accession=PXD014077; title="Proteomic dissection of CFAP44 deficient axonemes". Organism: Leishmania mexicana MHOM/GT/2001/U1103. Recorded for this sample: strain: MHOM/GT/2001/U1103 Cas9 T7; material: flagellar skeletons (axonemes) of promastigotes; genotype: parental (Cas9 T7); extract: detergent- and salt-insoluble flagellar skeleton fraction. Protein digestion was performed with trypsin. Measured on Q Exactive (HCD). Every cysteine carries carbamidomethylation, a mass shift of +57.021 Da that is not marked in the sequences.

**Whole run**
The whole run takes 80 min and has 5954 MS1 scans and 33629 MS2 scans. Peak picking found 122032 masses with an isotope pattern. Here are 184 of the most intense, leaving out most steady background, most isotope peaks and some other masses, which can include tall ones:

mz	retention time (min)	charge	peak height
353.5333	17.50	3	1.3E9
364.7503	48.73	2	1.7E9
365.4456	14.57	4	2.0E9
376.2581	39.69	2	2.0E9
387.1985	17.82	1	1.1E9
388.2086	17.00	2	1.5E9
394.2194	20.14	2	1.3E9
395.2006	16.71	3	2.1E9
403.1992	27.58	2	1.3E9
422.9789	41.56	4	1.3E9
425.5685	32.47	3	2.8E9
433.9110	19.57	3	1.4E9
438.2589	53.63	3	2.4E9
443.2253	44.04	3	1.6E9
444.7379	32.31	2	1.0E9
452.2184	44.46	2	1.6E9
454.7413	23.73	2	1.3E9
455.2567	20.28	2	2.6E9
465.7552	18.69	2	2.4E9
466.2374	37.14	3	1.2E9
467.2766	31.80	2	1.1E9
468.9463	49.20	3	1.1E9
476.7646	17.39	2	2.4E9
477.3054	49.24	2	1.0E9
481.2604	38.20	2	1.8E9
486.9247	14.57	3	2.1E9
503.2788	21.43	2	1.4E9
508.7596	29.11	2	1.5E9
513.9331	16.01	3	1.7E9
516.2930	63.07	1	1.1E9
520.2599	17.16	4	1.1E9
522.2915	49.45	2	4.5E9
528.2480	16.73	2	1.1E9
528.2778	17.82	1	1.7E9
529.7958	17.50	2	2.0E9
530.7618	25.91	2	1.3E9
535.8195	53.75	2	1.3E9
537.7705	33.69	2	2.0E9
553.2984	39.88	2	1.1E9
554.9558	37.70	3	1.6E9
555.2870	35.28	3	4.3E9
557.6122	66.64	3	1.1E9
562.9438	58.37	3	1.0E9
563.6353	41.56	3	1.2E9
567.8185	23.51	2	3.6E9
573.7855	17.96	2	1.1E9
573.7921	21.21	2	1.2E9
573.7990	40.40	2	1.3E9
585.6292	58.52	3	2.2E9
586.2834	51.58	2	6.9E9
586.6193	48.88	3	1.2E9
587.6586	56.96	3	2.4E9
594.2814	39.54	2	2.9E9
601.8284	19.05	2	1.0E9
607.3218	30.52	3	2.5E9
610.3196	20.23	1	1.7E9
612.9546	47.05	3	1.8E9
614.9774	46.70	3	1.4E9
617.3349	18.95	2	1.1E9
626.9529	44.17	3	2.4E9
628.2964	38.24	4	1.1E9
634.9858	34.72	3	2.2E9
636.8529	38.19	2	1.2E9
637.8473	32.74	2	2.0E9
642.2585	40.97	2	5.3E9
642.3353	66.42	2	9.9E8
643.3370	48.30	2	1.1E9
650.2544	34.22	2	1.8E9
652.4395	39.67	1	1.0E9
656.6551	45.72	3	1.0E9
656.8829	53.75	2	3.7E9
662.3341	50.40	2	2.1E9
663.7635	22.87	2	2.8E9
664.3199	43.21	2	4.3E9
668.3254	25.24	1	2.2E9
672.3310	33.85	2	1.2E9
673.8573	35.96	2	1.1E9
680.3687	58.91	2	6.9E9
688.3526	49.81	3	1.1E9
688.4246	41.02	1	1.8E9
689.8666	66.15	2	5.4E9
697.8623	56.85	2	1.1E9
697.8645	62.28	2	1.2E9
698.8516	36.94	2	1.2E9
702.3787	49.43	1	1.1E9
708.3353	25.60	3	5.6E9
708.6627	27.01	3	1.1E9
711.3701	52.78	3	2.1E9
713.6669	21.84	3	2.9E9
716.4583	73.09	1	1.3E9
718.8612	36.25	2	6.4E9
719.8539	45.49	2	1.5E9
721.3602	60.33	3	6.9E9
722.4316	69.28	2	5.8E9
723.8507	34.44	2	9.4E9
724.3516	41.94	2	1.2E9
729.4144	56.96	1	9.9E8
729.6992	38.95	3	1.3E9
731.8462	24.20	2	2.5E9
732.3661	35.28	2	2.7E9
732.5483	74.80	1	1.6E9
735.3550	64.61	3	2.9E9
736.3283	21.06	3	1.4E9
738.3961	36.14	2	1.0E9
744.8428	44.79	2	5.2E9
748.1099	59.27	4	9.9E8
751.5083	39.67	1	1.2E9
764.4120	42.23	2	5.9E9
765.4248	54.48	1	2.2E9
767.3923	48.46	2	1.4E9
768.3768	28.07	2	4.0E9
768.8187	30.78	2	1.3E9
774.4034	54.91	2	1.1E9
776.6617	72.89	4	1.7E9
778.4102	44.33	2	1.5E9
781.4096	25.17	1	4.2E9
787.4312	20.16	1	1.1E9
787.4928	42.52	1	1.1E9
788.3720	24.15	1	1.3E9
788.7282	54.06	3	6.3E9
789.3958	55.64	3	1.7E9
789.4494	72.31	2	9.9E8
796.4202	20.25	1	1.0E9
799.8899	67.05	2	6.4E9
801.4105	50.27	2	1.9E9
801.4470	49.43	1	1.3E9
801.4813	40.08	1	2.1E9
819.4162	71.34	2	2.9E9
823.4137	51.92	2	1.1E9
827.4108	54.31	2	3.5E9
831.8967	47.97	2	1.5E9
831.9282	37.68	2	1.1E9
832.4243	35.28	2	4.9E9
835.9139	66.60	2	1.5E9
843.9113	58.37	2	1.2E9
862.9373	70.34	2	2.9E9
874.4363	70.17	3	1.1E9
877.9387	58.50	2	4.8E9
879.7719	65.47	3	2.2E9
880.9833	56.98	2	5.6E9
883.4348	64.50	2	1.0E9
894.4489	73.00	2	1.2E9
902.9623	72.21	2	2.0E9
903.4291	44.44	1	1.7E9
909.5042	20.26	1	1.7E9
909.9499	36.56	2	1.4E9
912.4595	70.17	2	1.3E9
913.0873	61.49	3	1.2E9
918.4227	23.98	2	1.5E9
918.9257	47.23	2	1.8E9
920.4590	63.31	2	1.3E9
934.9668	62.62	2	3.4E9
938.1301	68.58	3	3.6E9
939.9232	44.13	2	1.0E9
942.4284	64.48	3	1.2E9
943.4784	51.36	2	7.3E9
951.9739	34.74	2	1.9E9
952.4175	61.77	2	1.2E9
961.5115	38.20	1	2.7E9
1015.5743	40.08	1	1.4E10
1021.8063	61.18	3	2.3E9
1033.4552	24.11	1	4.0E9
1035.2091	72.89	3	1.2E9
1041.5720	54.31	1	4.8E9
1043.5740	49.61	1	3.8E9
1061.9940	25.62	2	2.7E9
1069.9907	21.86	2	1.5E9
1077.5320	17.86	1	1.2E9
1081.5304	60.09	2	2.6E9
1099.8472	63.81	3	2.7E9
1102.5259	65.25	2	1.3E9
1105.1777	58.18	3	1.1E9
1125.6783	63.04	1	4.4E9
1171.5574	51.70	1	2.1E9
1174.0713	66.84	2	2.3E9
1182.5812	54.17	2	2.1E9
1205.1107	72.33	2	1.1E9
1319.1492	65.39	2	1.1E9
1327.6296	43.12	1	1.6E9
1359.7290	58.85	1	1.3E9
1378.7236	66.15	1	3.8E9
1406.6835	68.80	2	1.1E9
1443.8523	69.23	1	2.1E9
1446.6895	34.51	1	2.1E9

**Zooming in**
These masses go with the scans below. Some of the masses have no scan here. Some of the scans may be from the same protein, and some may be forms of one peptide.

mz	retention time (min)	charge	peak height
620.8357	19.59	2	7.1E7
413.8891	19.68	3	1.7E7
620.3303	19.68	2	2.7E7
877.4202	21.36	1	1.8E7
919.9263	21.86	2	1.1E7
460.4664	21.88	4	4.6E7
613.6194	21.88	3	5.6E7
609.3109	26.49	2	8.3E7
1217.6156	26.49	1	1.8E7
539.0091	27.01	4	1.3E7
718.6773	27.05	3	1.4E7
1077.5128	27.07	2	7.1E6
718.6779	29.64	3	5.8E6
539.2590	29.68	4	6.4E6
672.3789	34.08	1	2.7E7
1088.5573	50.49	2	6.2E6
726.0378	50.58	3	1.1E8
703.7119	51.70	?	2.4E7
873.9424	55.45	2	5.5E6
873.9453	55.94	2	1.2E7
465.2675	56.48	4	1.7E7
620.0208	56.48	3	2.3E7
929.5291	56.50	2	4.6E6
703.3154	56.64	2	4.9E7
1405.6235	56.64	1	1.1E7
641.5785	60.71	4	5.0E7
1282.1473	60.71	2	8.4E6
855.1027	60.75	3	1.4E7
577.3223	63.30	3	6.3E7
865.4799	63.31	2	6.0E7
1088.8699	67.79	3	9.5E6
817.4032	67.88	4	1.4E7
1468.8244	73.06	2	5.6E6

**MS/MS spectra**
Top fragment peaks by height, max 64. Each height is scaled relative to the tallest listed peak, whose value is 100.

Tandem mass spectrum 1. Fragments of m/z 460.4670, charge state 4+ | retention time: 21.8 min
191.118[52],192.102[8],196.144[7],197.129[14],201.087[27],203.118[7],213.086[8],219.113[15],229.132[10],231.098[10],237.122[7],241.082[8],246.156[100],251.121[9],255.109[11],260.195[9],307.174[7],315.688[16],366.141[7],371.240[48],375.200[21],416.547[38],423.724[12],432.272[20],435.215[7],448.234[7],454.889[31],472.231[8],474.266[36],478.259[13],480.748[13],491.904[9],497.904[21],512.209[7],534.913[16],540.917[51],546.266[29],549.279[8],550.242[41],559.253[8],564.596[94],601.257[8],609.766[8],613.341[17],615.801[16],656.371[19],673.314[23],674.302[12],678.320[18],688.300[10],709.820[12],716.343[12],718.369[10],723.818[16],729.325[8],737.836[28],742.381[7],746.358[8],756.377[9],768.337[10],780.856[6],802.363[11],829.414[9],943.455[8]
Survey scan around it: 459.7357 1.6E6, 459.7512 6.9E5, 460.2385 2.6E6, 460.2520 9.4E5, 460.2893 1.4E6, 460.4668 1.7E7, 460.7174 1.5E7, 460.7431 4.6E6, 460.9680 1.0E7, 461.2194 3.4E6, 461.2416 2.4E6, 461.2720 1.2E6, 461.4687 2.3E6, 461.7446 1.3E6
Sequence: FAEEDRMNSERVEAR
Match confidence: 0.99
Peak labels: y2 (246.156), y3 (375.200), y4 (474.266), y5++ (315.688), y7++ (423.724), y8++ (480.748), y9++ (546.266), y10+++ (416.547), y11+++ (454.889), y12++ (746.358), y12+++ (497.904), y13+++ (540.917), y14+++ (564.596), b2 (219.113), y2-NH3 (229.132), y5-NH3 (613.341), y5-NH3++ (307.174), y6-NH3 (742.381), y7-NH3 (829.414), y8-NH3 (943.455), y8-NH3++ (472.231), y10-NH3++ (615.801), y11-NH3++ (673.314), y12-NH3++ (737.836), y13-NH3++ (802.363), b12-H2O++ (723.818), a2 (191.118), int(AE) (201.087)

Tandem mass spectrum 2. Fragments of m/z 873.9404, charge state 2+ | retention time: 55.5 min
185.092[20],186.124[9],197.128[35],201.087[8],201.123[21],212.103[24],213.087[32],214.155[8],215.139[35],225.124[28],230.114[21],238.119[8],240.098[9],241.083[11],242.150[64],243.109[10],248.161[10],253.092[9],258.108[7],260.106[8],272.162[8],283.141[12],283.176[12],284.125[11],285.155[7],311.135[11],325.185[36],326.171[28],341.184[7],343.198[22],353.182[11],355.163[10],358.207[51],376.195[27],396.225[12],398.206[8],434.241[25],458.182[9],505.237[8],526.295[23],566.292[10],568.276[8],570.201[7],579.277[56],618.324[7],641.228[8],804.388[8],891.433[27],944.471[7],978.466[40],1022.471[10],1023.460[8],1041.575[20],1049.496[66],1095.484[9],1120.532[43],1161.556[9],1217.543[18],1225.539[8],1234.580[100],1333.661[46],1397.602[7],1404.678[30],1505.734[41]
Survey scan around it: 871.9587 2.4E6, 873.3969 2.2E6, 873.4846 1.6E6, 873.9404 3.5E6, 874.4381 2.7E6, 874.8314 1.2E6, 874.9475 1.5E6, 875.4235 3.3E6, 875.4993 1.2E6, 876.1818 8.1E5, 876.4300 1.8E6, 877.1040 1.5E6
Sequence: IQTAVNAASSWLESNR
Match confidence: 0.99
Peak labels: y3 (376.195), y4 (505.237), y5 (618.324), y7 (891.433), y8 (978.466), y9 (1049.496), y10 (1120.532), y11 (1234.580), y12 (1333.661), y13 (1404.678), y14 (1505.734), b2 (242.150), b3 (343.198), y11-NH3 (1217.543), b2-NH3 (225.124), b3-H2O (325.185), b3-NH3 (326.171), b4-H2O (396.225), a2 (214.155), int(QT-H2O) (212.103), int(QT) (230.114), int(TAV) (272.162), int(AVN) (285.155)

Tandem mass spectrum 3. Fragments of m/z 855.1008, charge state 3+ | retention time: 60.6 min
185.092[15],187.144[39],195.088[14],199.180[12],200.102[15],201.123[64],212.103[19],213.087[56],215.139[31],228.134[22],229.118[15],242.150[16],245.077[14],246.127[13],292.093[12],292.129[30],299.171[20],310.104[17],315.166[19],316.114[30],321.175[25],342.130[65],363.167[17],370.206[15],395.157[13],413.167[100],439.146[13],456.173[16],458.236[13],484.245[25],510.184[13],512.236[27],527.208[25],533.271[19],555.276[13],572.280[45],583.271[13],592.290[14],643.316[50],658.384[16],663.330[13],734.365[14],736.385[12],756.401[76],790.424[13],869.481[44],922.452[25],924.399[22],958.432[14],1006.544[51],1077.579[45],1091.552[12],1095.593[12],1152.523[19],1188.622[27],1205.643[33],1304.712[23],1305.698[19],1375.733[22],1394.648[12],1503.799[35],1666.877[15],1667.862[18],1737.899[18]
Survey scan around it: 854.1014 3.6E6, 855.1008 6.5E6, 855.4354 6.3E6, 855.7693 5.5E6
Sequence: SINPDEAVAYGAAVQAHILAGGHSSK
Match confidence: 0.99
Peak labels: y3 (321.175), y4 (458.236), y6 (572.280), y7 (643.316), y8 (756.401), y9 (869.481), y10 (1006.544), y11 (1077.579), y12 (1205.643), y13 (1304.712), y14 (1375.733), y16 (1503.799), y17 (1666.877), y18 (1737.899), b2 (201.123), b3 (315.166), y12-NH3 (1188.622), int(GAA) (200.102), int(AVA) (242.150), int(AYG) (292.129), int(AVQ) (299.171), int(DEA) (316.114), int(PDE) (342.130), int(AYGA) (363.167), int(AAVQ) (370.206), int(PDEA) (413.167), int(NPDE) (456.173), int(PDEAV) (512.236), int(PDEAVA) (583.271)

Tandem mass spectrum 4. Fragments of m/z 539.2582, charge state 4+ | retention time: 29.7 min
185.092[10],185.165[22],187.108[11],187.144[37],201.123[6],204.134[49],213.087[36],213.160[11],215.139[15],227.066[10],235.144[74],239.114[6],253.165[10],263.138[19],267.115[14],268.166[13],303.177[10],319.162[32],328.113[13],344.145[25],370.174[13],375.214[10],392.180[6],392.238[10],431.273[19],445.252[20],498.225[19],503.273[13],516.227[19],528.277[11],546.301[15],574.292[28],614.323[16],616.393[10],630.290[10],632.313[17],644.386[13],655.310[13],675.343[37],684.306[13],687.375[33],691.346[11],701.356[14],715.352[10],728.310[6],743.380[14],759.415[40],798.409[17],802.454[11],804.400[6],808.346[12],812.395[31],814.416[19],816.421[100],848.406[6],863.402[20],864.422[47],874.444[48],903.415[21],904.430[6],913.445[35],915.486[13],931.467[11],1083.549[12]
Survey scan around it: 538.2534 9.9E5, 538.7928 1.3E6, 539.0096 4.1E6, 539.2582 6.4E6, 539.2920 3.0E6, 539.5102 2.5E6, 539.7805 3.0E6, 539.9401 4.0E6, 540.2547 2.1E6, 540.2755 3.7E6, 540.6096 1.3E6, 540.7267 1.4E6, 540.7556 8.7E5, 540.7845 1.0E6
Sequence: ATLDDPDVQN[+0.9840]GITHEDRQK with an M+1 precursor
Match confidence: 0.80
Runners-up: ATLDDPDVQ[+0.9840]NGITHEDRQK with an M+1 precursor [0.05]
Peak labels, taking the likeliest candidate: y3 (431.273), y4 (546.301), y5 (675.343), y6 (812.395), y7 (913.445), y9 (1083.549), b5 (516.227), b7 (728.310), y11-NH3++ (655.310), b3-H2O (268.166), b5-H2O (498.225)

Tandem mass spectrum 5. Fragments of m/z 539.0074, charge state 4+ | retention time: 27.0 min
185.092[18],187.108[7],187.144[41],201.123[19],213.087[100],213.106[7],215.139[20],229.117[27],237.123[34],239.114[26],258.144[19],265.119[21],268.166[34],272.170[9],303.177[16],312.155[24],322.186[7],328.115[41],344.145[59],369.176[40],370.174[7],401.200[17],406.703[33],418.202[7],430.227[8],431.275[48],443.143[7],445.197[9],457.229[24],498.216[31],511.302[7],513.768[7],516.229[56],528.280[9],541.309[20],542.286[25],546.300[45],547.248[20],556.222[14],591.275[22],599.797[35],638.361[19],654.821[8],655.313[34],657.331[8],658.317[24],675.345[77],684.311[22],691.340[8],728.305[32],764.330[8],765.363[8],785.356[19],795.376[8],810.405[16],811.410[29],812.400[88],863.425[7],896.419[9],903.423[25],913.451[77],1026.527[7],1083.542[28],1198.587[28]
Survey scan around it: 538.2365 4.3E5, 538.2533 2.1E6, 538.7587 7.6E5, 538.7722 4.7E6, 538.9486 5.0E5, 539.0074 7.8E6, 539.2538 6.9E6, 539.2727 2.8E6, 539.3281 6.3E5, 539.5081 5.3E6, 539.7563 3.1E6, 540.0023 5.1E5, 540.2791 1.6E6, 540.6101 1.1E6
Sequence: ATLDDPDVQN[+0.9840]GITHEDRQK
Match confidence: 0.90
Peak labels: y3 (431.275), y4 (546.300), y5 (675.345), y6 (812.400), y6++ (406.703), y7 (913.451), y7++ (457.229), y8 (1026.527), y8++ (513.768), y9 (1083.542), y9++ (542.286), y10 (1198.587), y10++ (599.797), b4 (401.200), b5 (516.229), b7 (728.305), y2-NH3 (258.144), y4-H2O (528.280), y5-H2O (657.331), y5-NH3 (658.317), y6-NH3 (795.376), y7-NH3 (896.419), y10-NH3++ (591.275), y11-H2O++ (654.821), y11-NH3++ (655.313), y14-H2O++ (810.405), b3-H2O (268.166), b5-H2O (498.216), int(DP-CO) (185.092), int(TL-CO) (187.144), int(LD-CO) (201.123), int(DP) (213.087), int(TL) (215.139), int(LD) (229.117), int(TH) (239.114), int(PDV) (312.155), int(DDP) (328.115), int(LDD) (344.145), int(DDPD) (443.143)

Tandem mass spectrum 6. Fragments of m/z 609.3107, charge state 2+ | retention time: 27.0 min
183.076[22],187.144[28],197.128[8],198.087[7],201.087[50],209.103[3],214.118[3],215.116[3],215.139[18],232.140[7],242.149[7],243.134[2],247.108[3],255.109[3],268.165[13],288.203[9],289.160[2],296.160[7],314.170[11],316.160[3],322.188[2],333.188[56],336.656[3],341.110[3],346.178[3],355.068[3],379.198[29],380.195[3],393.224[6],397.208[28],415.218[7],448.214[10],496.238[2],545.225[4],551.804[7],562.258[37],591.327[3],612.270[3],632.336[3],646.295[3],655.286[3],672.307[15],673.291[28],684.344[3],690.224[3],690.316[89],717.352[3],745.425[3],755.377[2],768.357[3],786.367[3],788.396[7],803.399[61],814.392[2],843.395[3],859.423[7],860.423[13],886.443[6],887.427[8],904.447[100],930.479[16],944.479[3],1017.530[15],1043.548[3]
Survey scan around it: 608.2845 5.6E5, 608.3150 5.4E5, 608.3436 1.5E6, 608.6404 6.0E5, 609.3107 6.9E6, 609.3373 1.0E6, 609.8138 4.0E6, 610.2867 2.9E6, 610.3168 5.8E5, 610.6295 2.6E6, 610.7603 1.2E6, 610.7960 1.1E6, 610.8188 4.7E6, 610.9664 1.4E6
Sequence: EAITIQNDTGR
Match confidence: 0.99
Peak labels: y2 (232.140), y3 (333.188), y4 (448.214), y5 (562.258), y6 (690.316), y7 (803.399), y8 (904.447), y9 (1017.530), b2 (201.087), b3 (314.170), b4 (415.218), y2-NH3 (215.116), y3-NH3 (316.160), y5-NH3 (545.225), y6-H2O (672.307), y6-NH3 (673.291), y6-H2O++ (336.656), y7-NH3 (786.367), y8-H2O (886.443), y8-NH3 (887.427), b2-H2O (183.076), b3-H2O (296.160), b4-H2O (397.208), int(IT-CO) (187.144), int(IT-H2O) (197.128), int(IT) (215.139), int(IQ) (242.149)

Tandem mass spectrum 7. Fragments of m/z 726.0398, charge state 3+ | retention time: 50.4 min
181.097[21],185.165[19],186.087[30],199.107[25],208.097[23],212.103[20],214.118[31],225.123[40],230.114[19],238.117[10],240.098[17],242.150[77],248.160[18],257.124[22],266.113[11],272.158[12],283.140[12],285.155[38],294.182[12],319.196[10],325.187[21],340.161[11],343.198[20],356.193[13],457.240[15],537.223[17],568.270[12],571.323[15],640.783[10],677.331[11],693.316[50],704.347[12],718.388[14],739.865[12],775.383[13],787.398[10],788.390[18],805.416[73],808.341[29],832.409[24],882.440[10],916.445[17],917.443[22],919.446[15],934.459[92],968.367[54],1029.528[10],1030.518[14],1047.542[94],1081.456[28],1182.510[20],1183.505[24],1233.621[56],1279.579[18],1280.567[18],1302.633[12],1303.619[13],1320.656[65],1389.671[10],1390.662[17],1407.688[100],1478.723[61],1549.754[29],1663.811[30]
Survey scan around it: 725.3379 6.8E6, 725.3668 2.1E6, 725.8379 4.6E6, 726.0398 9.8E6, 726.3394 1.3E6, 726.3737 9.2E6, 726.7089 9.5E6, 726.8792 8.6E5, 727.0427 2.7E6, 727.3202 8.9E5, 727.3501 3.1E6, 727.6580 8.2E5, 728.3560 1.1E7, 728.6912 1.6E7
Compared with scan 2, the neutral mass is about 429.23 Da heavier. Recurring here: that scan's b2 and b3. Moved by the same mass: scan 2's y3 to 805.416 (y7 here), y4 to 934.459 (y8 here), y5 to 1047.542 (y9 here), y7 to 1320.656 (y11 here), y8 to 1407.688 (y12 here).
Sequence: IQTAVNAASSWLESNREATK
Match confidence: 0.99
Peak labels: y2 (248.160), y3 (319.196), y6 (718.388), y7 (805.416), y8 (934.459), y9 (1047.542), y10 (1233.621), y11 (1320.656), y12 (1407.688), y12++ (704.347), y13 (1478.723), y13++ (739.865), y14 (1549.754), y14++ (775.383), y15 (1663.811), y15++ (832.409), b2 (242.150), b3 (343.198), y7-H2O (787.398), y7-NH3 (788.390), y8-H2O (916.445), y9-H2O (1029.528), y9-NH3 (1030.518), y11-H2O (1302.633), y11-NH3 (1303.619), y12-H2O (1389.671), y12-NH3 (1390.662), b2-NH3 (225.123), b3-H2O (325.187), int(NA) (186.087), int(QT-H2O) (212.103), int(VN) (214.118), int(QT) (230.114), int(NAA) (257.124), int(TAV) (272.158), int(AVN) (285.155), int(AVNA) (356.193)

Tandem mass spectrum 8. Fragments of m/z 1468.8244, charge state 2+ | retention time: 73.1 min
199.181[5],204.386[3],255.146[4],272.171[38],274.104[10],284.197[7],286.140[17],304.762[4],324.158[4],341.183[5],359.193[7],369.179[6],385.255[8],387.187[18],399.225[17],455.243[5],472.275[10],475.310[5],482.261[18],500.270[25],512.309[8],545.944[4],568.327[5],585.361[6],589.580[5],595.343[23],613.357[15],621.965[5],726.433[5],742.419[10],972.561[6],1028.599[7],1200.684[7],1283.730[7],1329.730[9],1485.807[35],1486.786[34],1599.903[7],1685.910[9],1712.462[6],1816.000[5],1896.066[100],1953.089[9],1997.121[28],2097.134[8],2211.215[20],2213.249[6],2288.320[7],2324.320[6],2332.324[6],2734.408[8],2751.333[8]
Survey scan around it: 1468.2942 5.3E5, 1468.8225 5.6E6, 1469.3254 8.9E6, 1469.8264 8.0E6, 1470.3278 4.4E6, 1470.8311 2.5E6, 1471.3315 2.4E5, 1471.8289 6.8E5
Sequence: TDGLLLLDVTPLSLGVETAGGVMSVLIPR
Match confidence: 0.99
Peak labels: y2 (272.171), y3 (385.255), y10 (1028.599), y12 (1200.684), y13 (1329.730), y15 (1485.807), y17 (1685.910), y19 (1896.066), y20 (1997.121), y22 (2211.215), y23 (2324.320), b3 (274.104), b4 (387.187), b5 (500.270), b6 (613.357), b7 (726.433), y2-NH3 (255.146), b4-H2O (369.179), b5-H2O (482.261), b6-H2O (595.343), a4 (359.193), a5 (472.275), a6 (585.361), int(GLL) (284.197), int(DGL) (286.140), int(DGLL) (399.225)

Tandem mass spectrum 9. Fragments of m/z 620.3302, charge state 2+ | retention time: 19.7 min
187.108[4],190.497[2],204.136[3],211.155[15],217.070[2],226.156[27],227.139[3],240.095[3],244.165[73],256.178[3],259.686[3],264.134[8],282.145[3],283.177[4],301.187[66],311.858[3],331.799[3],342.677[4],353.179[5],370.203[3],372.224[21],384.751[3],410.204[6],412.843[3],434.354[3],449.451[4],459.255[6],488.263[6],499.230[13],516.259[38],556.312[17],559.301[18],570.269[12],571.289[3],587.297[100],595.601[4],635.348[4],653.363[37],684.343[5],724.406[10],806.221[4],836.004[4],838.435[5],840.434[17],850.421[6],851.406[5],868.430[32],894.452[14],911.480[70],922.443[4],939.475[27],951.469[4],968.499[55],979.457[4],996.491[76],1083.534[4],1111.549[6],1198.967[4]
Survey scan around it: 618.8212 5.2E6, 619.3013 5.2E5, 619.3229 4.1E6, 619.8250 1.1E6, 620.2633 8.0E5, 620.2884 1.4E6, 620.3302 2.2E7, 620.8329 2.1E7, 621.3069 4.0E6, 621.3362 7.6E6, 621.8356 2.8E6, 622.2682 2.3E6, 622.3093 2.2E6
Sequence: RVMEAPPSAGPK
Match confidence: 0.99
Peak labels: y2 (244.165), y3 (301.187), y4 (372.224), y5 (459.255), y6 (556.312), y7 (653.363), y8 (724.406), y11 (1083.534), b2 (256.178), b4 (516.259), b5 (587.297), b6 (684.343), b6++ (342.677), b8 (868.430), b9 (939.475), b10 (996.491), y2-H2O (226.156), y2-NH3 (227.139), y3-H2O (283.177), y7-H2O (635.348), b4-NH3 (499.230), b5-NH3 (570.269), b8-H2O (850.421), b8-NH3 (851.406), b9-NH3 (922.443), b10-NH3 (979.457), a4 (488.263), a5 (559.301), a8 (840.434), a9 (911.480), a10 (968.499), int(PPS-H2O) (264.134), int(PPS) (282.145), int(APPS) (353.179), int(PPSAG) (410.204)

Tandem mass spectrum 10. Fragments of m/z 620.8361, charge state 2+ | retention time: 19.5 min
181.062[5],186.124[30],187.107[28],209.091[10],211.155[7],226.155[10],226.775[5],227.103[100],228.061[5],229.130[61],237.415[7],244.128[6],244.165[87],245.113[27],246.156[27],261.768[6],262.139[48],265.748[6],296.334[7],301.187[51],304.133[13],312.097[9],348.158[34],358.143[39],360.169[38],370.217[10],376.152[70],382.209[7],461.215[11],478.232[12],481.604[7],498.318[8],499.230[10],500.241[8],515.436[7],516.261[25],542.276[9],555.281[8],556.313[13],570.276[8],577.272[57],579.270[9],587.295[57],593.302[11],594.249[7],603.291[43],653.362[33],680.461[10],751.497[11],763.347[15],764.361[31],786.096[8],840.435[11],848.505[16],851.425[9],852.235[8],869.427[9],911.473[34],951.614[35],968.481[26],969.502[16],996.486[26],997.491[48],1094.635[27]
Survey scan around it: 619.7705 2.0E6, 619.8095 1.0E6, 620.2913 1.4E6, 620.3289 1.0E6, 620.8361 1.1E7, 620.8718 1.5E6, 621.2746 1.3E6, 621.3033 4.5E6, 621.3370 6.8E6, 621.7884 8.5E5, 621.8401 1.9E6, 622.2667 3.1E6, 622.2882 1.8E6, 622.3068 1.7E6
Sequence: RVMEAPPSAGPK with an M+1 precursor
Match confidence: 0.90
Peak labels: y2 (244.165), y3 (301.187), y6 (556.313), y7 (653.362), y11++ (542.276), b4 (516.261), b5 (587.295), b10 (996.486), y2-H2O (226.155), b4-NH3 (499.230), b5-NH3 (570.276), b10 13C (997.491)

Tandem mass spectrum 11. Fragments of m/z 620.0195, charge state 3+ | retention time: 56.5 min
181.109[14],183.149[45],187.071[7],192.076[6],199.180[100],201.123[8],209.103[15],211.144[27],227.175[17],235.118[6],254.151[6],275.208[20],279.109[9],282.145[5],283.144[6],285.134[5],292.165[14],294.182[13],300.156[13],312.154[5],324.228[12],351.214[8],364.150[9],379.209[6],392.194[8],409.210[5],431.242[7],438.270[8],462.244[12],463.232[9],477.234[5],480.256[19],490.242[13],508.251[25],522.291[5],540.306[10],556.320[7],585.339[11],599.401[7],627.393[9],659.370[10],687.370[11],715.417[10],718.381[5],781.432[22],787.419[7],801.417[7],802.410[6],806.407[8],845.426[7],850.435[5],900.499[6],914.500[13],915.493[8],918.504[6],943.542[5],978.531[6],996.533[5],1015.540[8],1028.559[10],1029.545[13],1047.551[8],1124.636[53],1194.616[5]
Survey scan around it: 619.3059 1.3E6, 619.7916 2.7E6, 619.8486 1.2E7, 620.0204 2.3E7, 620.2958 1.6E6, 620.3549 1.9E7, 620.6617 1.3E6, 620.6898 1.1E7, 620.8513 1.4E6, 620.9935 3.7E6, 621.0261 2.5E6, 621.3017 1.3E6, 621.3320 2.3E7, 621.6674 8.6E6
Sequence: LIEGIAHPILSEFYKK
Match confidence: 0.90
Peak labels: y2 (275.208), y3 (438.270), y4 (585.339), y6 (801.417), y7 (914.500), y9 (1124.636), b2 (227.175), a2 (199.180), int(IEG-H2O) (282.145), int(IEG) (300.156), int(PIL) (324.228), int(SEF) (364.150), int(GIAH) (379.209), int(LSEF) (477.234), int(PILSE) (540.306), int(PILSEF) (687.370)

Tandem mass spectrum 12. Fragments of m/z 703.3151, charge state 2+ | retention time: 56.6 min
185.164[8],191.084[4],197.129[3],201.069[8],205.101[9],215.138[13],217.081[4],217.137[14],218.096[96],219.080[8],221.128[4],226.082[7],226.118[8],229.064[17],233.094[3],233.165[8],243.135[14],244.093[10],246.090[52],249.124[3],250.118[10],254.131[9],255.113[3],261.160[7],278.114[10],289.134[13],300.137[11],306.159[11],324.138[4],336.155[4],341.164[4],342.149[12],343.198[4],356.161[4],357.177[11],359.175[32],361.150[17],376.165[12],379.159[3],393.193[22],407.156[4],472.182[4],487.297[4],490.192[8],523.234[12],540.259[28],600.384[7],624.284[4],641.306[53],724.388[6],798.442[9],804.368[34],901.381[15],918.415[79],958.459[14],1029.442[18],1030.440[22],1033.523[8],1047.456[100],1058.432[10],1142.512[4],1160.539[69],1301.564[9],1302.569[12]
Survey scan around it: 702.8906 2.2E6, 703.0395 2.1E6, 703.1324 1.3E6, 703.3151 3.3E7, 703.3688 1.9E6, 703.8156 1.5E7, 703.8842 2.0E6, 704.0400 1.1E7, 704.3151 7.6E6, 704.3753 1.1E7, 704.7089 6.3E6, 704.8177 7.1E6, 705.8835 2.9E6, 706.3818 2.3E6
Sequence: NMLENYTFSMR
Match confidence: 0.99
Peak labels: y2 (306.159), y3 (393.193), y4 (540.259), y5 (641.306), y6 (804.368), y7 (918.415), y8 (1047.456), y9 (1160.539), b2 (246.090), b3 (359.175), y2-NH3 (289.134), y3-NH3 (376.165), y4-NH3 (523.234), y5-NH3 (624.284), y7-NH3 (901.381), y8-H2O (1029.442), b2-NH3 (229.064), b3-H2O (341.164), b3-NH3 (342.149), a2 (218.096), int(SM-CO) (191.084), int(SM-H2O) (201.069), int(LE-CO) (215.138), int(SM) (219.080), int(TF-CO) (221.128), int(EN-H2O) (226.082), int(LE) (243.135), int(EN) (244.093), int(TF) (249.124), int(NY-CO) (250.118), int(NY) (278.114), int(TFS) (336.155), int(LEN) (357.177), int(NYT-H2O) (361.150), int(NYT) (379.159), int(ENY) (407.156), y8-H2O 13C (1030.440)

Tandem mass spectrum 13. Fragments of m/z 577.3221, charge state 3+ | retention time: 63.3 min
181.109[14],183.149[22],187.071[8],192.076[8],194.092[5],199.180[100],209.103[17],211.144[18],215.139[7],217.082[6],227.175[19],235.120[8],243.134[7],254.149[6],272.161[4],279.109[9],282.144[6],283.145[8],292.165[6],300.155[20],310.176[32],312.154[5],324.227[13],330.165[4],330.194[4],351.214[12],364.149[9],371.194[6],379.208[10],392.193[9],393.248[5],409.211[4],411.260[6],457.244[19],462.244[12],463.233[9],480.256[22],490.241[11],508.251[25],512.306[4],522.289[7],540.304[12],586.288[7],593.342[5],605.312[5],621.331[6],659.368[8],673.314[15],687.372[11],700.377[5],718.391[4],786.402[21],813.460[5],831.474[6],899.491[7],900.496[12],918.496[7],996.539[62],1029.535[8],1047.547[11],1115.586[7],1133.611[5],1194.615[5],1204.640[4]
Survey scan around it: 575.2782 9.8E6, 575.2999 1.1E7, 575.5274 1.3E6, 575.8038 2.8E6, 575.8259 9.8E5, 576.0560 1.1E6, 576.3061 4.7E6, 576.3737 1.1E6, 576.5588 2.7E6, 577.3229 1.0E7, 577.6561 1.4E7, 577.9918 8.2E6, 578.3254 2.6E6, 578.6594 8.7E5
Relative to scan 11, this peptide measures about 128.09 Da lighter. The peaks in common include scan 11's b2. Moved by the same mass: scan 11's y3 to 310.176 (y2 here), y4 to 457.244 (y3 here), y6 to 673.314 (y5 here), y7 to 786.402 (y6 here), y9 to 996.539 (y8 here).
Sequence: LIEGIAHPILSEFYK
Match confidence: 0.99
Peak labels: y2 (310.176), y3 (457.244), y4 (586.288), y5 (673.314), y6 (786.402), y7 (899.491), y8 (996.539), y9 (1133.611), y10 (1204.640), y11++ (659.368), b2 (227.175), b8 (831.474), y2-H2O (292.165), y9-H2O (1115.586), b8-H2O (813.460), a2 (199.180), int(AH-CO) (181.109), int(PI-CO) (183.149), int(EG) (187.071), int(AH) (209.103), int(PI) (211.144), int(IE-CO) (215.139), int(SE) (217.082), int(HP) (235.120), int(IE) (243.134), int(IEG-H2O) (282.144), int(IEG) (300.155), int(LSE-H2O) (312.154), int(PIL) (324.227), int(LSE) (330.165), int(SEF) (364.149), int(EGIA) (371.194), int(GIAH) (379.208), int(PILS) (411.260), int(PILSE) (540.304), int(PILSEF) (687.372)

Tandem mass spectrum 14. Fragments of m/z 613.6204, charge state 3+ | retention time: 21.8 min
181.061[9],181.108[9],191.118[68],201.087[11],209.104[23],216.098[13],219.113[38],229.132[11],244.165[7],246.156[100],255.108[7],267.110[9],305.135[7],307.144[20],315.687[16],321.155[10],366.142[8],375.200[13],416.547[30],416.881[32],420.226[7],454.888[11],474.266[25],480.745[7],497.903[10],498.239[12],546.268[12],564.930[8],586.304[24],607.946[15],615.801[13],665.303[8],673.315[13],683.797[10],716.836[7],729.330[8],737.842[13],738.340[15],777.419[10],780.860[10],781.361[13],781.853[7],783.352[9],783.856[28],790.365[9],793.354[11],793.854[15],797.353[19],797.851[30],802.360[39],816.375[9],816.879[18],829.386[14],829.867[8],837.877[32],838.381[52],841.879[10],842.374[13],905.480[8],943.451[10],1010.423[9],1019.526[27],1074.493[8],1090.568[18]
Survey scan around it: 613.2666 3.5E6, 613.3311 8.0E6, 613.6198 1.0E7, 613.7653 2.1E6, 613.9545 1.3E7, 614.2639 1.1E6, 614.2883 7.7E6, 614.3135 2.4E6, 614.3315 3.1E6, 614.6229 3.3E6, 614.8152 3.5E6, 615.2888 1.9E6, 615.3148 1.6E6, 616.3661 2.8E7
The same neutral mass as scan 1, at another charge and at about the same time. The peaks in common include that scan's b2, y2, y3, y4, y5++, y8++, y9++ and y12+++.
Sequence: FAEEDRMNSERVEAR
Match confidence: 0.99
Peak labels: y2 (246.156), y3 (375.200), y4 (474.266), y5++ (315.687), y8++ (480.745), y9++ (546.268), y12+++ (497.903), b2 (219.113), b13++ (797.353), y2-NH3 (229.132), y8-NH3 (943.451), y9-NH3 (1074.493), y10-NH3++ (615.801), y11-NH3++ (673.315), y12-NH3++ (737.842), y13-NH3++ (802.360), y14-NH3++ (837.877), a2 (191.118), parent-NH3+++ (607.946), int(AE) (201.087), y12+++ 13C (498.239), y12-NH3++ 13C (738.340), b13++ 13C (797.851), y14-NH3++ 13C (838.381)

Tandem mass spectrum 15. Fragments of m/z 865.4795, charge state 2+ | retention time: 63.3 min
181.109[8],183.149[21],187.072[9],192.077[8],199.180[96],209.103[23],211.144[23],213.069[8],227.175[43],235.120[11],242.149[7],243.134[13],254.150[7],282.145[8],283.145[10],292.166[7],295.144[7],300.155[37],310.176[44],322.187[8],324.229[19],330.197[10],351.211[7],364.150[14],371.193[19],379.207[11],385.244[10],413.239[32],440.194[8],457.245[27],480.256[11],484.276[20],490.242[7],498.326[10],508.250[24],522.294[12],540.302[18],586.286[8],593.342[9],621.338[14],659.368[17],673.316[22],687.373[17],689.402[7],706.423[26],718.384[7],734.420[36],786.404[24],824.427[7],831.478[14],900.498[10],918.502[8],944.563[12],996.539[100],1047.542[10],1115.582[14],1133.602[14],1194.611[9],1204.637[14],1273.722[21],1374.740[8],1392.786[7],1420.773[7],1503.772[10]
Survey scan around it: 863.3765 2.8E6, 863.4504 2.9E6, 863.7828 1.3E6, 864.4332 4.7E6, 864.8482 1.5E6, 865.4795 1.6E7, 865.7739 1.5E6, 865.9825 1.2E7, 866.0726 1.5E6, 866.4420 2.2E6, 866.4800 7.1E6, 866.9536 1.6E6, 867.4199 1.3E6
Same neutral mass as scan 13, at another charge and at about the same time. Shared peaks include scan 13's y3, y4, y5, y6, y8, y9, y10 and y11++.
Sequence: LIEGIAHPILSEFYK
Match confidence: 0.99
Peak labels: y2 (310.176), y3 (457.245), y4 (586.286), y5 (673.316), y6 (786.404), y8 (996.539), y9 (1133.602), y10 (1204.637), y11++ (659.368), y12 (1374.740), y13 (1503.772), b2 (227.175), b4 (413.239), b7 (734.420), b8 (831.478), b9 (944.563), b12 (1273.722), b13 (1420.773), y2-H2O (292.166), y9-H2O (1115.582), a2 (199.180), a4 (385.244), a7 (706.423), a13 (1392.786), int(AH-CO) (181.109), int(PI-CO) (183.149), int(EG) (187.072), int(AH) (209.103), int(PI) (211.144), int(HP) (235.120), int(GIA) (242.149), int(IE) (243.134), int(IEG-H2O) (282.145), int(IEG) (300.155), int(IAH) (322.187), int(PIL) (324.229), int(SEF) (364.150), int(EGIA) (371.193), int(GIAH) (379.207), int(PILSE) (540.302), int(PILSEF) (687.373)

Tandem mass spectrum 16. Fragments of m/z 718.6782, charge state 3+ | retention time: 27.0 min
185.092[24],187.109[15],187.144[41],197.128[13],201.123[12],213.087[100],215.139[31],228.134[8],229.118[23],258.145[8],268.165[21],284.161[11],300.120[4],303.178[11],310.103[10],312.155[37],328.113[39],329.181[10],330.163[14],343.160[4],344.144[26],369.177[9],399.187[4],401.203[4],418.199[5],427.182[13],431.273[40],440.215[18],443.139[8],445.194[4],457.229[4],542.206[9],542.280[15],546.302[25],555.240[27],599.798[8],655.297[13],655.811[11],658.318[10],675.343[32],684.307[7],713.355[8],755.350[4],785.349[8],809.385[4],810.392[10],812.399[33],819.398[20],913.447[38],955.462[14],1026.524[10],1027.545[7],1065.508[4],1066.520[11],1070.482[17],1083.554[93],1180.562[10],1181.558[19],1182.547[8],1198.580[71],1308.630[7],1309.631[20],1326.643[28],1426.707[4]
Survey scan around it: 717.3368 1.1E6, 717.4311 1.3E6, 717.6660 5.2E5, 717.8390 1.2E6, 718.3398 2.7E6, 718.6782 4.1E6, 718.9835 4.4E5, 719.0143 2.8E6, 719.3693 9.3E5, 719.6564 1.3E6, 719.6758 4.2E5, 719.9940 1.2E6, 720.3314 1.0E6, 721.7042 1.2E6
Sequence: ATLDDPDVQN[+0.9840]GITHEDRQK with an M+1 precursor
Match confidence: 0.90
Peak labels: y3 (431.273), y4 (546.302), y5 (675.343), y6 (812.399), y7 (913.447), y7++ (457.229), y8 (1026.524), y9 (1083.554), y9++ (542.280), y10 (1198.580), y10++ (599.798), y11 (1326.643), y12++ (713.355), y14++ (819.398), b4 (401.203), y2-NH3 (258.145), y5-NH3 (658.318), y9-NH3 (1066.520), y10-H2O (1180.562), y10-NH3 (1181.558), y11-H2O (1308.630), y14-H2O++ (810.392), b3-H2O (268.165), int(DP-CO) (185.092), int(TL-CO) (187.144), int(TL-H2O) (197.128), int(LD-CO) (201.123), int(DP) (213.087), int(TL) (215.139), int(VQ) (228.134), int(LD) (229.118), int(PDV) (312.155), int(DDP) (328.113), int(TLD) (330.163), int(DVQ) (343.160), int(LDD) (344.144), int(DPDV) (427.182), int(PDVQ) (440.215), int(DDPD) (443.139), int(TLDD) (445.194), int(PDVQN[+0.9840]) (555.240), y11-H2O 13C (1309.631)

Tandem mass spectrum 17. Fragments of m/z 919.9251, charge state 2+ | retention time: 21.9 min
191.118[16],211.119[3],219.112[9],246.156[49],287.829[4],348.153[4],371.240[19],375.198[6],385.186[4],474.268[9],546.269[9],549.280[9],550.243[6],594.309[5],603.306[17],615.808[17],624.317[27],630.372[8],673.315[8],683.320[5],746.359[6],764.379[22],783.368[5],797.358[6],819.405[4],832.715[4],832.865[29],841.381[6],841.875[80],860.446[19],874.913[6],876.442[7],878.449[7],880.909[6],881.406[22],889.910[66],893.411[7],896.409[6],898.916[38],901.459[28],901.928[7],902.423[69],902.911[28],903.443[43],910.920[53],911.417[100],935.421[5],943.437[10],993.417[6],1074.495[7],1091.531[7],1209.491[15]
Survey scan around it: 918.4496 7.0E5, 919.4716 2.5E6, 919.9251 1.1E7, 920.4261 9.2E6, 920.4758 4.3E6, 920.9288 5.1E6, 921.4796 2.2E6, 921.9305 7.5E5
Same neutral mass as scan 1, at another charge and at about the same time. The peaks in common include that scan's b2, y2, y3, y4, y9++ and y12++.
Sequence: FAEEDRMNSERVEAR
Match confidence: 0.99
Peak labels: y2 (246.156), y3 (375.198), y4 (474.268), y5 (630.372), y9 (1091.531), y9++ (546.269), y10++ (624.317), y12++ (746.359), b2 (219.112), b3 (348.153), b8 (993.417), b10 (1209.491), b13++ (797.358), b14++ (832.865), y9-NH3 (1074.495), y10-NH3++ (615.808), y11-NH3++ (673.315), a2 (191.118), parent-H2O++ (910.920), parent-NH3++ (911.417)

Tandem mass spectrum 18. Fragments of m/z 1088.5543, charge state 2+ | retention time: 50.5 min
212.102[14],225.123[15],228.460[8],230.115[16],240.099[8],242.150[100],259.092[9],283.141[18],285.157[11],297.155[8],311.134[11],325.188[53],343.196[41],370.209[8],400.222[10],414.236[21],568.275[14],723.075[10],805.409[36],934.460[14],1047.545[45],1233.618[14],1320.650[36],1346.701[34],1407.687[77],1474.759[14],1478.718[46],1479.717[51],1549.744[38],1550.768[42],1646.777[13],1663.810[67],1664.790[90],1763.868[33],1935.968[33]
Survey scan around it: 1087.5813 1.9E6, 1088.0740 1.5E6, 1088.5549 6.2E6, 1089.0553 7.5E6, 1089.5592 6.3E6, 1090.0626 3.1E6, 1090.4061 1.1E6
The same neutral mass as scan 7, in a different charge state and at about the same time. The peaks in common include that scan's y8, y9, y10, y11, y12, y13, y14 and y15.
Sequence: IQTAVNAASSWLESNREATK
Match confidence: 0.99
Peak labels: y7 (805.409), y8 (934.460), y9 (1047.545), y10 (1233.618), y11 (1320.650), y12 (1407.687), y13 (1478.718), y14 (1549.744), y15 (1663.810), b2 (242.150), b3 (343.196), b4 (414.236), y15-NH3 (1646.777), b2-NH3 (225.123), b3-H2O (325.188), int(QT-H2O) (212.102), int(QT) (230.115), int(AVN) (285.157), y13 13C (1479.717)

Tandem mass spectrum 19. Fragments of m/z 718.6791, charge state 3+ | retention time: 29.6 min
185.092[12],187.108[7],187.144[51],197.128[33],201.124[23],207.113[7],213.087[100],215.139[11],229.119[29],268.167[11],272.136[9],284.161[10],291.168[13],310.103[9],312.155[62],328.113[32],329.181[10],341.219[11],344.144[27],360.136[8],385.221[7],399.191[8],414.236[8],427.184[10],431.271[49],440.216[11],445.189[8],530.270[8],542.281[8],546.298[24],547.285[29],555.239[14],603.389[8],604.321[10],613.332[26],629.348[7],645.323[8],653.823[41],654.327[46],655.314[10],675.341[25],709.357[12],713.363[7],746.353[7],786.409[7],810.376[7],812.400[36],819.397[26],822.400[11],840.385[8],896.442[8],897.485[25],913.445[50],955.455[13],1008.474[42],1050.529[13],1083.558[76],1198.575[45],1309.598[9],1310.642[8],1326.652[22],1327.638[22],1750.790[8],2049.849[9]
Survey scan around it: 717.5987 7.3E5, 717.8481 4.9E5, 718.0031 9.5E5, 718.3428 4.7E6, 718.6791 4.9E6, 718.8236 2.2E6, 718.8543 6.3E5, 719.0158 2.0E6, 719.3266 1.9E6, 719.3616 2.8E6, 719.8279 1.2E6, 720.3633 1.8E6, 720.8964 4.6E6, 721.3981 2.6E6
Sequence: ATLDDPDVQN[+0.9840]GITHEDRQK with an M+1 precursor
Match confidence: 0.90
Peak labels: y3 (431.271), y4 (546.298), y5 (675.341), y6 (812.400), y7 (913.445), y9 (1083.558), y9++ (542.281), y10 (1198.575), y11 (1326.652), y12++ (713.363), y14++ (819.397), y11-NH3 (1309.598), y11-NH3++ (655.314), b3-H2O (268.167), int(PDV) (312.155), int(DDP) (328.113), int(LDD) (344.144), int(DPDV) (427.184), int(PDVQ) (440.216), int(TLDD) (445.189), int(PDVQN[+0.9840]) (555.239)

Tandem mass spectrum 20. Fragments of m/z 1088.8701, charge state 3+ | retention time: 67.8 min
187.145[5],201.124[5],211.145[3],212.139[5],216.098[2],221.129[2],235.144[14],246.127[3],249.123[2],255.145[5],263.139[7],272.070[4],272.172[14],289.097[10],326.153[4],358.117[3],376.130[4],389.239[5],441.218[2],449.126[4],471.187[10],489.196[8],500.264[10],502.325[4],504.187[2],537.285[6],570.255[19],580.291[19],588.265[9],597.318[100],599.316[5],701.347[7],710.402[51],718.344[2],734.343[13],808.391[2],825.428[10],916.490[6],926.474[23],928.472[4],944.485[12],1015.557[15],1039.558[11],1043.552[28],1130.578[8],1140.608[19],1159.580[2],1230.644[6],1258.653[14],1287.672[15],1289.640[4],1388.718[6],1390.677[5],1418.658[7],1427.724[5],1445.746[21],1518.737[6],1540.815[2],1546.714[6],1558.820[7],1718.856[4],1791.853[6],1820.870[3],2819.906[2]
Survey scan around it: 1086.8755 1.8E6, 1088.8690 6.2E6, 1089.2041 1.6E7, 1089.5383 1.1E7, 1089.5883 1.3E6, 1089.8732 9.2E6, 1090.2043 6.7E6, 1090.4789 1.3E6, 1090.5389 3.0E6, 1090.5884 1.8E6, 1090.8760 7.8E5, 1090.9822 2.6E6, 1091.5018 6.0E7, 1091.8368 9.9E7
Sequence: VYEGERPLVSQCQCLGTFTLTDIPPMPR
Match confidence: 0.99
Peak labels: y2 (272.172), y4 (500.264), y5 (597.318), y6 (710.402), y7 (825.428), y8 (926.474), y9 (1039.558), y10 (1140.608), y11 (1287.672), y12 (1388.718), y13 (1445.746), y14 (1558.820), y15 (1718.856), b2 (263.139), b6 (734.343), b8 (944.485), b9 (1043.552), b10 (1130.578), b11 (1258.653), b12 (1418.658), b13 (1546.714), y2-NH3 (255.145), y5-NH3 (580.291), y7-NH3 (808.391), y13-H2O (1427.724), y14-H2O (1540.815), a2 (235.144), a8 (916.490), a9 (1015.557), a11 (1230.644), a12 (1390.677), a13 (1518.737), int(PL) (211.145), int(SQ) (216.098), int(TF-CO) (221.129), int(TF) (249.123), int(QC) (289.097), int(PPM) (326.153), int(SQC-H2O) (358.117), int(SQC) (376.130), int(CQC) (449.126), int(SQCQ) (504.187)

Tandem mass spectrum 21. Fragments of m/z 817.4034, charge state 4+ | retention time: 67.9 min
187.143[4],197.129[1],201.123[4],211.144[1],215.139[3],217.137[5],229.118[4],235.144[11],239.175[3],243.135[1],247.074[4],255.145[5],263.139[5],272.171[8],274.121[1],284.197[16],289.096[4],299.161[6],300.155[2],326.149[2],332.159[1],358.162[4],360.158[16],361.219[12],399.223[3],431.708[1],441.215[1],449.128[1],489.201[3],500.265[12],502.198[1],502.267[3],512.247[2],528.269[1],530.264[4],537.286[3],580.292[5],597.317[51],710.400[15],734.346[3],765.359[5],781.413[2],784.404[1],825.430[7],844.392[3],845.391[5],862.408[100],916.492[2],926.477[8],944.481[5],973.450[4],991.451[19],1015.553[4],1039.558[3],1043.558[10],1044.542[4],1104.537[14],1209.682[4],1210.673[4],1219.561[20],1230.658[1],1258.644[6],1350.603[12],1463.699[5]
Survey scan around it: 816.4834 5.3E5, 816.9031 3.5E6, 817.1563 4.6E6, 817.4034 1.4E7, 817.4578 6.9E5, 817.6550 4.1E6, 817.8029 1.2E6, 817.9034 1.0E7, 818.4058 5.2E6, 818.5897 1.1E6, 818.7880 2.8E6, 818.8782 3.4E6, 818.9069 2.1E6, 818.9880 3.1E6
Sequence: VYEGERPLVSQCQCLGTFTLTDIPPMPR with an M+2 precursor
Match confidence: 0.90
Peak labels: y2 (272.171), y4 (500.265), y5 (597.317), y5++ (299.161), y6 (710.400), y7 (825.430), y8 (926.477), y9 (1039.558), b2 (263.139), b6 (734.346), b8 (944.481), b9 (1043.558), b11 (1258.644), y2-NH3 (255.145), y5-NH3 (580.292), b13-NH3++ (765.359), a2 (235.144), a8 (916.492), a9 (1015.553), int(CQC) (449.128)

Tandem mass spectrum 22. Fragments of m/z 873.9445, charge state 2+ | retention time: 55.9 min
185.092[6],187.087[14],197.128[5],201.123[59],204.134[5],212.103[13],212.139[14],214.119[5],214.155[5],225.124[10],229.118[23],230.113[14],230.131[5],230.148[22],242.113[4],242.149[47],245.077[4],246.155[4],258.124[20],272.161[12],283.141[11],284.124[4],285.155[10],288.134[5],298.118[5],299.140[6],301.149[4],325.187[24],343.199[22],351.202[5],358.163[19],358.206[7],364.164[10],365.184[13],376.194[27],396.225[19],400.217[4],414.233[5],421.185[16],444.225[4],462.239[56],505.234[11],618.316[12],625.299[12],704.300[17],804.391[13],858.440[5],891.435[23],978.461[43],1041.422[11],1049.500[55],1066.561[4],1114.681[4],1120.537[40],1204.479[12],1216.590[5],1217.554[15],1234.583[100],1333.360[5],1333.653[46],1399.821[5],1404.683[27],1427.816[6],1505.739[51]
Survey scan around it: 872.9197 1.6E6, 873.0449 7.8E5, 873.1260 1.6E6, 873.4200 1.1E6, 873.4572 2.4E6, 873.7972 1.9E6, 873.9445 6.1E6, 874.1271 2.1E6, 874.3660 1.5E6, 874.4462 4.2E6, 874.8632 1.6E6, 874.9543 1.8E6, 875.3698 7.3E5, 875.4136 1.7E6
The same precursor as scan 2 and at about the same time. Recurring here: that scan's y7, y8, y9, y10, y11, y12, y13 and y14.
Sequence: IQTAVNAASSWLESNR
Match confidence: 0.99
Peak labels: y3 (376.194), y4 (505.234), y5 (618.316), y6 (804.391), y7 (891.435), y8 (978.461), y9 (1049.500), y10 (1120.537), y11 (1234.583), y12 (1333.653), y13 (1404.683), y14 (1505.739), b2 (242.149), b3 (343.199), b4 (414.233), y11-H2O (1216.590), y11-NH3 (1217.554), b2-NH3 (225.124), b3-H2O (325.187), b4-H2O (396.225), a2 (214.155), int(QT-H2O) (212.103), int(VN) (214.119), int(QT) (230.113), int(TAV) (272.161), int(QTA-H2O) (283.141), int(AVN) (285.155), int(QTA) (301.149), int(QTAV) (400.217)

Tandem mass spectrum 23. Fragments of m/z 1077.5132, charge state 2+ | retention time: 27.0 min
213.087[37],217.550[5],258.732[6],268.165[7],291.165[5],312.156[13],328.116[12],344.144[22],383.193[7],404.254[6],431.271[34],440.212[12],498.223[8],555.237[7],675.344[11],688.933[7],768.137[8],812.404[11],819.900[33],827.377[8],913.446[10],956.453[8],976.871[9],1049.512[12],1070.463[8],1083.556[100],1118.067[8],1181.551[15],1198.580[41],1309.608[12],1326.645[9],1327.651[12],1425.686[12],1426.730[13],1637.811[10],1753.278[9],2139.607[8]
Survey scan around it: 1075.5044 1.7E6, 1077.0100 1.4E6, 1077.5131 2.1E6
Sequence: ATLDDPDVQN[+0.9840]GITHEDRQK with an M+1 precursor
Match confidence: 0.90
Peak labels: y3 (431.271), y5 (675.344), y6 (812.404), y7 (913.446), y9 (1083.556), y10 (1198.580), y11 (1326.645), y12 (1425.686), y14 (1637.811), b8 (827.377), b10 (1070.463), y10-NH3 (1181.551), y11-NH3 (1309.608), b3-H2O (268.165), b4-H2O (383.193), b5-H2O (498.223), int(DP) (213.087), int(PDV) (312.156), int(DDP) (328.116), int(LDD) (344.144), int(PDVQ) (440.212), int(PDVQN[+0.9840]) (555.237), y11 13C (1327.651)

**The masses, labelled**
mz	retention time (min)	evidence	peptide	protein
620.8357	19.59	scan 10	RVMEAPPSAGPK with an M+1 precursor	Heat shock 70 kDa protein (E9AYA3)
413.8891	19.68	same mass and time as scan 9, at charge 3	RVMEAPPSAGPK	Heat shock 70 kDa protein (E9AYA3)
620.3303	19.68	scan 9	RVMEAPPSAGPK	Heat shock 70 kDa protein (E9AYA3)
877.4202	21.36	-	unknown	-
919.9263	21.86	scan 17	FAEEDRMNSERVEAR	Heat shock 70 kDa protein (E9AYA3)
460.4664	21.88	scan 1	FAEEDRMNSERVEAR	Heat shock 70 kDa protein (E9AYA3)
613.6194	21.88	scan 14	FAEEDRMNSERVEAR	Heat shock 70 kDa protein (E9AYA3)
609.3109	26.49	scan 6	EAITIQNDTGR	Heat shock 70 kDa protein (E9AYA3)
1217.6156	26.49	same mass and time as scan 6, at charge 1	EAITIQNDTGR	Heat shock 70 kDa protein (E9AYA3)
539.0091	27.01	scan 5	ATLDDPDVQN[+0.9840]GITHEDRQK	Heat shock 70 kDa protein (E9AYA3)
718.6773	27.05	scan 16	ATLDDPDVQN[+0.9840]GITHEDRQK with an M+1 precursor	Heat shock 70 kDa protein (E9AYA3)
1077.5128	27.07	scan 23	ATLDDPDVQN[+0.9840]GITHEDRQK with an M+1 precursor	Heat shock 70 kDa protein (E9AYA3)
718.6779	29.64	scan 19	ATLDDPDVQN[+0.9840]GITHEDRQK with an M+1 precursor	Heat shock 70 kDa protein (E9AYA3)
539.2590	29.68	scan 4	ATLDDPDVQN[+0.9840]GITHEDRQK with an M+1 precursor (uncertain)	Heat shock 70 kDa protein (E9AYA3)
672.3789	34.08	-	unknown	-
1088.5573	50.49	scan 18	IQTAVNAASSWLESNREATK	Heat shock 70 kDa protein (E9AYA3)
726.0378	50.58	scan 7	IQTAVNAASSWLESNREATK	Heat shock 70 kDa protein (E9AYA3)
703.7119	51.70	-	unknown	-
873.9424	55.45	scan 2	IQTAVNAASSWLESNR	Heat shock 70 kDa protein (E9AYA3)
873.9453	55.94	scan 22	IQTAVNAASSWLESNR	Heat shock 70 kDa protein (E9AYA3)
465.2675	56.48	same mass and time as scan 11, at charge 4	LIEGIAHPILSEFYKK	Heat shock 70 kDa protein (E9AYA3)
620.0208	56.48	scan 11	LIEGIAHPILSEFYKK	Heat shock 70 kDa protein (E9AYA3)
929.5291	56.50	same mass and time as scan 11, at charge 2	LIEGIAHPILSEFYKK	Heat shock 70 kDa protein (E9AYA3)
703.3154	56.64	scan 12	NMLENYTFSMR	Heat shock 70 kDa protein (E9AYA3)
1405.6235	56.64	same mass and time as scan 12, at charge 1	NMLENYTFSMR	Heat shock 70 kDa protein (E9AYA3)
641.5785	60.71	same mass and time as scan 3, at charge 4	SINPDEAVAYGAAVQAHILAGGHSSK	Heat shock 70 kDa protein (E9AYA3)
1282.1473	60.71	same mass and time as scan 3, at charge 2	SINPDEAVAYGAAVQAHILAGGHSSK	Heat shock 70 kDa protein (E9AYA3)
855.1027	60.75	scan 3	SINPDEAVAYGAAVQAHILAGGHSSK	Heat shock 70 kDa protein (E9AYA3)
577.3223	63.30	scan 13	LIEGIAHPILSEFYK	Heat shock 70 kDa protein (E9AYA3)
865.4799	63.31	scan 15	LIEGIAHPILSEFYK	Heat shock 70 kDa protein (E9AYA3)
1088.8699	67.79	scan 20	VYEGERPLVSQCQCLGTFTLTDIPPMPR	Heat shock 70 kDa protein (E9AYA3)
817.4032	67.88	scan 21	VYEGERPLVSQCQCLGTFTLTDIPPMPR with an M+2 precursor	Heat shock 70 kDa protein (E9AYA3)
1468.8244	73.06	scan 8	TDGLLLLDVTPLSLGVETAGGVMSVLIPR	Heat shock 70 kDa protein (E9AYA3)

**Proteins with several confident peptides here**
- Scans 1, 2, 3, 4, 5, 6, 7, 8, 9, 10, 11, 12, 13, 14, 15, 16, 17, 18, 19, 20, 21, 22 and 23: 12 peptides of Heat shock 70 kDa protein (LMXM_26_1240, E9AYA3). These scans cover residues 363-417, 443-470, 500-510, 526-590 and 599-626 of its 641 residues.